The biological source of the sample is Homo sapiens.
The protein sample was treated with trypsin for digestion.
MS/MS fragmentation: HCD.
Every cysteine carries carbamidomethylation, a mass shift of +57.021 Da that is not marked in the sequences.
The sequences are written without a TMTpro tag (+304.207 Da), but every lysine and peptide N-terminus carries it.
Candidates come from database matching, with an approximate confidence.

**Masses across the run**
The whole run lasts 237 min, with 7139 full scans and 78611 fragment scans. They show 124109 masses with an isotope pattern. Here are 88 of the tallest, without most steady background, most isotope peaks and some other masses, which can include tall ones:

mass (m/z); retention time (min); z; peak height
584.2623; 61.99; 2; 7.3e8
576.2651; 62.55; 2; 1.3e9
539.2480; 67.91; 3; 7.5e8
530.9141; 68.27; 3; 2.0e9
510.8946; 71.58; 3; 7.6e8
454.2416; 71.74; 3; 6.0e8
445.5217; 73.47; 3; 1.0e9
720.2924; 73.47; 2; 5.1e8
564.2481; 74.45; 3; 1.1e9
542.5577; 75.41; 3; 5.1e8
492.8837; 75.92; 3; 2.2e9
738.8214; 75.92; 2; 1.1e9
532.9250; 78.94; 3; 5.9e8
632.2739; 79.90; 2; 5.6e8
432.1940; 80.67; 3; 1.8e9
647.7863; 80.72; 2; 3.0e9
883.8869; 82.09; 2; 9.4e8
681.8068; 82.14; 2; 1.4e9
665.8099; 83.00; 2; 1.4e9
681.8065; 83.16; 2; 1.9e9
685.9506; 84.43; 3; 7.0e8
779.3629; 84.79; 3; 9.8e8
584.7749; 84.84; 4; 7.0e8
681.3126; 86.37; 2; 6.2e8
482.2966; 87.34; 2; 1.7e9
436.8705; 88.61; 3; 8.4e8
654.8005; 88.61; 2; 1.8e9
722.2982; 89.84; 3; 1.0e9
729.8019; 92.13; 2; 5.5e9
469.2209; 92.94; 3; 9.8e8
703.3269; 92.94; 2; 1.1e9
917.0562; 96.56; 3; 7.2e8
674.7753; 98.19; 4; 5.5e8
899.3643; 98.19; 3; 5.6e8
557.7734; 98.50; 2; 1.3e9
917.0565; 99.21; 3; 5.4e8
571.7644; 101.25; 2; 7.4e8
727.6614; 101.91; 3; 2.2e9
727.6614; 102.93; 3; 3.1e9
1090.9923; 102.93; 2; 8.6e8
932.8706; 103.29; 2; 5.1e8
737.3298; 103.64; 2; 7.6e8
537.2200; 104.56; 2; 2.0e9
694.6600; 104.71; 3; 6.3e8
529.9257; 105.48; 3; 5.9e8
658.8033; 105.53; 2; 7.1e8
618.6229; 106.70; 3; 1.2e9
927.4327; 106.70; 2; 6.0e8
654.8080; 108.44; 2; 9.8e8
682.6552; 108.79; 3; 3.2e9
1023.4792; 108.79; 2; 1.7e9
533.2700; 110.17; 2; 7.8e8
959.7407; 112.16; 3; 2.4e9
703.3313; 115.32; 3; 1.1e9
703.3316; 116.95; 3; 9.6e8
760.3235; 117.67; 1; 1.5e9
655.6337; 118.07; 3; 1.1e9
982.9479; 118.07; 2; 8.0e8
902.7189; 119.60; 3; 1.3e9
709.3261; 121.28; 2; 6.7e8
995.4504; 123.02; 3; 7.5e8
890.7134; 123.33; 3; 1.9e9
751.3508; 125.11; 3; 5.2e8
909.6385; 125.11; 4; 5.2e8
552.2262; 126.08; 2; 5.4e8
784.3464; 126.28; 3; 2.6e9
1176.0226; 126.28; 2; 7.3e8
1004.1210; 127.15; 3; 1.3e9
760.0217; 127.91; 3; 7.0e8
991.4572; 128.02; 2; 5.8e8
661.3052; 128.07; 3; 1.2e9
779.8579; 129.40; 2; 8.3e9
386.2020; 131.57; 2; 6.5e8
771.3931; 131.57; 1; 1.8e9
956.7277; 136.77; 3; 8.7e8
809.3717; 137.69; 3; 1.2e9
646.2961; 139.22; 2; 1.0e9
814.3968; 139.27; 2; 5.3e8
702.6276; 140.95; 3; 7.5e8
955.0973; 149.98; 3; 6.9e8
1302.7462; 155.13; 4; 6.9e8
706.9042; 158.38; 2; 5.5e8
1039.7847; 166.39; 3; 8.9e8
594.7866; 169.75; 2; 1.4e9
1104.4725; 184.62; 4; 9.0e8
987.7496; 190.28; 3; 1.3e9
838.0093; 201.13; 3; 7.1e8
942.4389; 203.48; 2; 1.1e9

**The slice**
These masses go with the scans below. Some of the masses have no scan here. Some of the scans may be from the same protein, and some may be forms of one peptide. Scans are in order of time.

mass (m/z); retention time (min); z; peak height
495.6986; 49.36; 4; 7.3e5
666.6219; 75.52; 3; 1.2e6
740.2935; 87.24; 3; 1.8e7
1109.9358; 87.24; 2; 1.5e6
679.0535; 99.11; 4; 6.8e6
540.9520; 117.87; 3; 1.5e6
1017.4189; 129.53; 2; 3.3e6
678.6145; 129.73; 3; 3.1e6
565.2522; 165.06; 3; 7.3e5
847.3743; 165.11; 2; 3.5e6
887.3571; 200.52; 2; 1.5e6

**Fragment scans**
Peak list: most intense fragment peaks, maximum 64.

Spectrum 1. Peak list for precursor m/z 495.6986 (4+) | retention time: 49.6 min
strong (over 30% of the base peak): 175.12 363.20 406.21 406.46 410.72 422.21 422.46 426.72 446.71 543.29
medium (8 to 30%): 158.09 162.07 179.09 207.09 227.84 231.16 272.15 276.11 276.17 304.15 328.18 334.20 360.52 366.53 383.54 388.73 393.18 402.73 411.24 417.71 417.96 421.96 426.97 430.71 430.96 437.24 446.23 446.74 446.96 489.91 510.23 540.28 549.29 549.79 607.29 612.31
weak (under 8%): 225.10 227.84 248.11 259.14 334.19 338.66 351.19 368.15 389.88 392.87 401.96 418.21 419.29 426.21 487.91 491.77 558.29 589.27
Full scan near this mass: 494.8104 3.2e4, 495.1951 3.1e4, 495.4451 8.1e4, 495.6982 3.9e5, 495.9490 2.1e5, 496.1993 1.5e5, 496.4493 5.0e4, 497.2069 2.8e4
Fragment annotation: y1 +R 175.12, y2 +T 276.17, y3 +S 363.20, y4 +M[Oxidation] 510.23, y5 +P 607.29, y5(2+) 304.15, b1(2+) +R 231.16, y1-17 158.09, y2-17 259.14, y4-64 446.23, y5-64 543.29, y5-18 589.27, y5-64(2+) 272.15, y6-98(2+) 338.66, b3-98(2+) 334.20, b4-98(2+) 402.73
Possible sequences:
* RHS[Phospho]HS[Phospho]HS[Phospho]PM[Oxidation]STR	95%

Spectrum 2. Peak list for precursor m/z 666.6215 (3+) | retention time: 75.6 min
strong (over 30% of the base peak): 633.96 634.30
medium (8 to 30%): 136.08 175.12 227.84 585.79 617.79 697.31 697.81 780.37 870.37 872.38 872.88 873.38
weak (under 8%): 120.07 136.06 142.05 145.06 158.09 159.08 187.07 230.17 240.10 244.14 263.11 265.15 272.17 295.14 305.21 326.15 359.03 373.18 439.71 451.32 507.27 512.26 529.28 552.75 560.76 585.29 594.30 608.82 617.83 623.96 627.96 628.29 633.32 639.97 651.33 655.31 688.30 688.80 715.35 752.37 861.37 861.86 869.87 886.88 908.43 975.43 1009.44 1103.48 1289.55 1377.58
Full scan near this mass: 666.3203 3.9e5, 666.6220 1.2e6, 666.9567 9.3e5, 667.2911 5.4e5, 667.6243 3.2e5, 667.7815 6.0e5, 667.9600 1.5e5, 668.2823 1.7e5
Fragment annotation: y1 +R 175.12, b2 +SD 507.27, b3 +S 594.30, b4 +G 651.33, b5 +E 780.37, b6 +Q 908.43, y1-17 158.09, y2-98 244.14, y3-98 373.18, y4-98 529.28, y4-98(2+) 265.15, y6-98 715.35, y7-98(2+) 439.71, y9-98(2+) 560.76, y12-98(2+) 697.31, b4-18 633.32, a5 752.37, parent-98(3+) 633.96, imm Y 136.08, cleaved tag 305.21, parent-98(3+) isotope 634.30, y12-98(2+) isotope 697.81
Possible sequences:
* SDSGEQNYGERES[Phospho]R	99%

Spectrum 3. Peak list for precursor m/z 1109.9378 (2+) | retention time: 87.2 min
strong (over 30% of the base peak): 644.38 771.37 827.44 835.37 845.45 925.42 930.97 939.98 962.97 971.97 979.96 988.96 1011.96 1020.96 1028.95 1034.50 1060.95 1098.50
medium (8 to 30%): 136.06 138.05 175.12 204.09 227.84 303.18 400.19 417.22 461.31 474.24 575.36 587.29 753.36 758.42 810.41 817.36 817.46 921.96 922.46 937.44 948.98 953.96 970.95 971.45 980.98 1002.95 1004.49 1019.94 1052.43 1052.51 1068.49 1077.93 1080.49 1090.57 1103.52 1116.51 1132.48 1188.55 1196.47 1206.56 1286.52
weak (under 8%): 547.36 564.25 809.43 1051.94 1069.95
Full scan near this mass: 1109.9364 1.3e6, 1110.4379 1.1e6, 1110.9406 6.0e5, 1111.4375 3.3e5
Fragment annotation: y1 +R 175.12, y2 +Q 303.18, y3 +N 417.22, y4 +M[Oxidation] 564.25, y7 +PSS 835.37, y10 +PPS[Phospho] 1196.47, b1 +R 461.31, b2 +N 575.36, y3-17 400.19, y5-64 587.29, y7-64 771.37, y7-18 817.36, y10-98 1098.50, y10-64 1132.48, b3-98 644.38, b4-98 758.42, b5-98 925.42, b8-98 1286.52, a2 547.36, parent-98(2+) 1060.95, parent-64(2+) 1077.93
Possible sequences:
* RNS[Phospho]NS[Phospho]PPS[Phospho]PSSM[Oxidation]NQR	90%

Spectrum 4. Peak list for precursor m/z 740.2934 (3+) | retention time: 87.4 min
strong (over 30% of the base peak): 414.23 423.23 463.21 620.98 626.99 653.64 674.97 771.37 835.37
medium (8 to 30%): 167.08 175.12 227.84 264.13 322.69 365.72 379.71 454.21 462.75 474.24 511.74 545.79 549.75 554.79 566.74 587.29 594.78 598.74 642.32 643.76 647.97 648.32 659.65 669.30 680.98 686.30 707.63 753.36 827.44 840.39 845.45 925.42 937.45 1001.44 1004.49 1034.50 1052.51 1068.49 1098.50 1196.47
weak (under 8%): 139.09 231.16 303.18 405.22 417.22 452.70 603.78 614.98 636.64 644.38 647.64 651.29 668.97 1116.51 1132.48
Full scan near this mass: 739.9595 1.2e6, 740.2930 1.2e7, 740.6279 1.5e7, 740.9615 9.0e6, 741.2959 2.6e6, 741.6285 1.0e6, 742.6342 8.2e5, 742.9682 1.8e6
The same neutral mass as scan 3, in a different charge state and at about the same time. Shared peaks include scan 3's y1, y2, y3, y7 and y10.
Fragment annotation: y1 +R 175.12, y2 +Q 303.18, y3 +N 417.22, y5 +SM[Oxidation] 651.29, y7 +PS 835.37, y10 +PPS[Phospho] 1196.47, y10(2+) 598.74, b1(2+) +R 231.16, y5-64 587.29, y7-64 771.37, y8-98(2+) 452.70, y9-98 1001.44, y10-98 1098.50, y10-64 1132.48, y10-98(2+) 549.75, y10-64(2+) 566.74, b3-98 644.38, b3-98(2+) 322.69, b4-98(2+) 379.71, b5-98 925.42, b5-98(2+) 463.21, b6-98(2+) 511.74, b8-98(2+) 643.76, parent-98(3+) 707.63
Possible sequences:
* RNS[Phospho]NS[Phospho]PPS[Phospho]PSSM[Oxidation]NQR	98%

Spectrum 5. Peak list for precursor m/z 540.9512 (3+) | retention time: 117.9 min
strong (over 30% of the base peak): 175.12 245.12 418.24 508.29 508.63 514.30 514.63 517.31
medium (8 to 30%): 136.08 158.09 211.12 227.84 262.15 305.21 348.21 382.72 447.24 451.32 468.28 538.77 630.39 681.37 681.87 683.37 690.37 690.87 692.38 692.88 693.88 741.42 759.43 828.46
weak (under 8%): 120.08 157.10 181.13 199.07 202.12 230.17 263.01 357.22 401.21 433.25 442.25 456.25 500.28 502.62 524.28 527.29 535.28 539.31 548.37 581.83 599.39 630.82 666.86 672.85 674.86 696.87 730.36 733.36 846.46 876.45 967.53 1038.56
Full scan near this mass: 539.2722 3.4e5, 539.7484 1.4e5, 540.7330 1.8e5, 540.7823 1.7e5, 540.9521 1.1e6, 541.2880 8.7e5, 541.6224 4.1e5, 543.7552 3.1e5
Fragment annotation: y1 +R 175.12, y2 +S 262.15, y4 +GV 418.24, y5 +V 517.31, y6 +I 630.39, y7 +E 759.43, b1 +Y 468.28, b2 +A 539.31, b3(2+) +R 348.21, b8(2+) 630.82, y1-17 158.09, y2-17 245.12, y4-17 401.21, y5-17 500.28, y7-18 741.42, y8-98 828.46, b4-98(2+) 382.72, b5-98(2+) 447.24, b8-98(2+) 581.83, parent-98(3+) 508.29, int VG 157.10, imm Y 136.08, cleaved tag 305.21, parent-98(3+) isotope 508.63
Possible sequences:
* YARS[Phospho]EIVGVSR	99%

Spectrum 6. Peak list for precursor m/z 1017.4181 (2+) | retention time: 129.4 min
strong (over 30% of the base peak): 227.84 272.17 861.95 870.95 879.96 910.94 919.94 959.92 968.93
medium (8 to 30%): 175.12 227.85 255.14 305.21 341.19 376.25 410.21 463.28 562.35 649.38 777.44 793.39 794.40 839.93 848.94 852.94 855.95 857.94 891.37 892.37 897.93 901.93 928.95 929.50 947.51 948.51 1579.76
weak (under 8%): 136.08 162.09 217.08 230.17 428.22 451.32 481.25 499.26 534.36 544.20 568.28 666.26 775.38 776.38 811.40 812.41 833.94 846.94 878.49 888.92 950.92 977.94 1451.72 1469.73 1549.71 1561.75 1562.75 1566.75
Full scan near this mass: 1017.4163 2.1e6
Fragment annotation: y1 +R 175.12, y2 +P 272.17, b1 +A 376.25, b2 +S 463.28, b3 +V 562.35, b4 +S 649.38, b5 +Q 777.44, b6 +T 878.49, y2-17 255.14, y3-98 341.19, y4-98 428.22, y5-98 499.26, y6-98 666.26, y8-98 891.37, b7-98 947.51, a3 534.36, cleaved tag 305.21, y8-98 isotope 892.37, b7-98 isotope 948.51
Possible sequences:
* ASVSQTS[Phospho]PQS[Phospho]ASS[Phospho]PR	95%

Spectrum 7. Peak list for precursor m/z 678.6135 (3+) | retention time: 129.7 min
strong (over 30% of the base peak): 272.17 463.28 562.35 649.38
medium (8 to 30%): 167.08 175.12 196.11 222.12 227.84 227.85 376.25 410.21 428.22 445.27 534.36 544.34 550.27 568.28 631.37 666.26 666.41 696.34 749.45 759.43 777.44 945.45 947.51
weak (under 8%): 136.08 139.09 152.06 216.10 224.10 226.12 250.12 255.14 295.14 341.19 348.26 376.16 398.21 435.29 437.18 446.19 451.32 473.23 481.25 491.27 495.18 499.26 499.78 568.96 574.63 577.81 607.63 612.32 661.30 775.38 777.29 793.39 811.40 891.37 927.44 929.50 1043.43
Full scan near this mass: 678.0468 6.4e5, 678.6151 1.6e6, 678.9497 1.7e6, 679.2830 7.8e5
The same neutral mass as scan 6, in a different charge state and at about the same time. Shared peaks include that scan's b1, b2, b3, b4, b5, y1 and y2.
Fragment annotation: y1 +R 175.12, y2 +P 272.17, y8(2+) 495.18, b1 +A 376.25, b2 +S 463.28, b3 +V 562.35, b4 +S 649.38, b5 +Q 777.44, y2-17 255.14, y3-98 341.19, y4-98 428.22, y5-98 499.26, y6-98 666.26, y8-98 891.37, y8-98(2+) 446.19, b2-18 445.27, b3-18 544.34, b4-18 631.37, b5-18 759.43, b7-98 947.51, a1 348.26, a2 435.29, a3 534.36, a5 749.45, int SQ 216.10, int PQ 226.12
Possible sequences:
* ASVSQTS[Phospho]PQS[Phospho]ASS[Phospho]PR	85%
* ASVSQT[Phospho]SPQS[Phospho]ASS[Phospho]PR	10%
Localization is not certain.

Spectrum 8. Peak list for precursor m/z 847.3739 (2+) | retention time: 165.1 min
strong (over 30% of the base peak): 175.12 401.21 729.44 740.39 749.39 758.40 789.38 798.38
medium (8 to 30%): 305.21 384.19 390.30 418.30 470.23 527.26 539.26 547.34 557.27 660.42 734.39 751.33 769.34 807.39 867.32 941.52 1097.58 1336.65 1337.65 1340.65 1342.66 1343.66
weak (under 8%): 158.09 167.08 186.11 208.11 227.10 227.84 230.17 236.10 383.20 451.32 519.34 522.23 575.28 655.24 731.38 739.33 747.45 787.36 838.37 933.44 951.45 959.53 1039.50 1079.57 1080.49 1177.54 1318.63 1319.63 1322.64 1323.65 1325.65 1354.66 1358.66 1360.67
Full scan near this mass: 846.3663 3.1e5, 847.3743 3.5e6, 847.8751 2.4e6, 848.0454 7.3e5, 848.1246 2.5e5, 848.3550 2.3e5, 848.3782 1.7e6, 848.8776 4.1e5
Fragment annotation: y1 +R 175.12, y3 +PE 401.21, y5 +SS[Phospho] 655.24, y7 +PD 867.32, b1 +L 418.30, b2 +E 547.34, b3 +I 660.42, b6 +S[Phospho]PD 1039.50, y1-17 158.09, y3-18 383.20, y3-17 384.19, y4-98 470.23, y5-98 557.27, y7-98 769.34, b4-98 729.44, b6-98 941.52, a1 390.30, a2 519.34, parent-98(2+) 798.38, parent-18(2+) 838.37, int PE 227.10, cleaved tag 305.21
Possible sequences:
* LEIS[Phospho]PDSS[Phospho]PER	98%

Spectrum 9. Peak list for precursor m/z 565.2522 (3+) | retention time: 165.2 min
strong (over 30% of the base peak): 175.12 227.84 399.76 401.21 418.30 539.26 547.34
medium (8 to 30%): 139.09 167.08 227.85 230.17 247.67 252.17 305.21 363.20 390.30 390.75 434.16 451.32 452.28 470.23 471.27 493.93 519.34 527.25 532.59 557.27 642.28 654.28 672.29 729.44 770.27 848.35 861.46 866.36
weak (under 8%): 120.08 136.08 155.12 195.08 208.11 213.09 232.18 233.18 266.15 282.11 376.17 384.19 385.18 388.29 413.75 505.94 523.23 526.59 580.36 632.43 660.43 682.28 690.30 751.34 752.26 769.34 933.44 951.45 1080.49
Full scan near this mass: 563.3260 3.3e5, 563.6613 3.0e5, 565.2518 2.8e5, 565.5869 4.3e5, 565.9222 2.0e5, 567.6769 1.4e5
Same neutral mass as scan 8, in a different charge state and at about the same time. Shared peaks include scan 8's b1, b2, b3, y1 and y3.
Fragment annotation: y1 +R 175.12, y3 +PE 401.21, y6 +DSS[Phospho] 770.27, y7(2+) +P 434.16, b1 +L 418.30, b2 +E 547.34, b3 +I 660.43, y3-17 384.19, y4-98 470.23, y5-98 557.27, y6-98 672.29, y6-18 752.26, y7-98 769.34, y7-98(2+) 385.18, b4-98 729.44, a1 390.30, a2 519.34, a3 632.43, parent-98(3+) 532.59, int PD 213.09, cleaved tag 305.21
Possible sequences:
* LEIS[Phospho]PDSS[Phospho]PER	98%

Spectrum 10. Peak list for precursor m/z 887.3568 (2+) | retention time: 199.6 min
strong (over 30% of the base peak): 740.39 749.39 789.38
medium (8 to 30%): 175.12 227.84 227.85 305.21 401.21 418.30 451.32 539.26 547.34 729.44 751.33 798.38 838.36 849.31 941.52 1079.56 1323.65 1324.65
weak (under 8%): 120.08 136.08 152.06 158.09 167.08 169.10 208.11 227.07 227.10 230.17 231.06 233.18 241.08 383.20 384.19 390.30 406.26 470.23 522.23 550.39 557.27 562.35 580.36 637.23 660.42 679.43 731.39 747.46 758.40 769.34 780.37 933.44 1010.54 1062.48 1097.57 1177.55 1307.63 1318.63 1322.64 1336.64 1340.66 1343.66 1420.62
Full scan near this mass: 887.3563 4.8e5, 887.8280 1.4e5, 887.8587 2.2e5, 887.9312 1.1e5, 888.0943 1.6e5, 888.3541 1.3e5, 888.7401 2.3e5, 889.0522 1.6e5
Compared with scan 9, this peptide measures about 79.96 Da heavier. Recurring here: scan 9's b1, b2, b3, y1 and y3.
Fragment annotation: y1 +R 175.12, y3 +PE 401.21, b1 +L 418.30, b2 +E 547.34, b3 +I 660.42, y1-17 158.09, y3-18 383.20, y3-17 384.19, y4-98 470.23, y5-98 637.23, y7-98 849.31, b4-98 729.44, b6-98 941.52, a1 390.30, parent-98(2+) 838.36, cleaved tag 305.21
Possible sequences:
* LEIS[Phospho]PDS[Phospho]S[Phospho]PER	99%

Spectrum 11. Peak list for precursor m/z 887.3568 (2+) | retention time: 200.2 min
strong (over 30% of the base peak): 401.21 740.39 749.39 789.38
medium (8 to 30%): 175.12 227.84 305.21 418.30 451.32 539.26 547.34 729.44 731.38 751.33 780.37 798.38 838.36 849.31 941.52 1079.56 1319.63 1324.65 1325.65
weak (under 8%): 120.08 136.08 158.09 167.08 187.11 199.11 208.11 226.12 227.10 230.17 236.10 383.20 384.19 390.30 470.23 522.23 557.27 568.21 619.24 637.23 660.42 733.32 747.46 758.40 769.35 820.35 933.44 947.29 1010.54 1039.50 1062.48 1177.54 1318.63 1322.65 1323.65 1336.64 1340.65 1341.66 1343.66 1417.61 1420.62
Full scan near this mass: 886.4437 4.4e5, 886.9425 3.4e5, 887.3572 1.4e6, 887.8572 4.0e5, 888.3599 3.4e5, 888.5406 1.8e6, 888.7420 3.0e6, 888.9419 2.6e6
Same precursor as scan 10. The peaks in common include scan 10's b1, b2, b3, y1 and y3.
Fragment annotation: y1 +R 175.12, y3 +PE 401.21, y4 +S[Phospho] 568.21, y7 +PDS[Phospho] 947.29, b1 +L 418.30, b2 +E 547.34, b3 +I 660.42, b6 +S[Phospho]PD 1039.50, y1-17 158.09, y3-18 383.20, y3-17 384.19, y4-98 470.23, y5-98 637.23, y7-98 849.31, b4-98 729.44, b6-98 941.52, a1 390.30, parent-98(2+) 838.36, cleaved tag 305.21
Possible sequences:
* LEIS[Phospho]PDS[Phospho]S[Phospho]PER	99%

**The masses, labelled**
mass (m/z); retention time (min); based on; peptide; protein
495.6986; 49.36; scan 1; RHS[Phospho]HS[Phospho]HS[Phospho]PM[Oxidation]STR; TRA2B
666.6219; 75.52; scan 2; SDSGEQNYGERES[Phospho]R; TRA2B
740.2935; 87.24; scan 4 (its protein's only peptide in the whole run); RNS[Phospho]NS[Phospho]PPS[Phospho]PSSM[Oxidation]NQR; IRF2BP2 (rests on one peptide)
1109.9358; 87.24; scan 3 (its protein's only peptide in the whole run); RNS[Phospho]NS[Phospho]PPS[Phospho]PSSM[Oxidation]NQR; IRF2BP2 (rests on one peptide)
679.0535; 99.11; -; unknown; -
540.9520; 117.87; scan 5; YARS[Phospho]EIVGVSR; PKP2
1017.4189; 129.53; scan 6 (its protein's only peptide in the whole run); ASVSQTS[Phospho]PQS[Phospho]ASS[Phospho]PR; RB1CC1 (rests on one peptide)
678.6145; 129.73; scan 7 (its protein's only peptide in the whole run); ASVSQTS[Phospho]PQS[Phospho]ASS[Phospho]PR (site uncertain); RB1CC1 (rests on one peptide)
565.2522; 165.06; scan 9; LEIS[Phospho]PDSS[Phospho]PER; PKP2
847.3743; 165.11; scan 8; LEIS[Phospho]PDSS[Phospho]PER; PKP2
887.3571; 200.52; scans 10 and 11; LEIS[Phospho]PDS[Phospho]S[Phospho]PER; PKP2

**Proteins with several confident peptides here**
- Scans 1 and 2: 2 peptides of Transformer-2 protein homolog beta (TRA2B, P62995). These scans cover residues 2-15 and 93-104 of its 288 residues.
- Scans 5, 8, 9, 10 and 11: 2 peptides of Plakophilin-2 (PKP2, Q99959). These scans cover residues 148-158 and 194-204 of its 881 residues.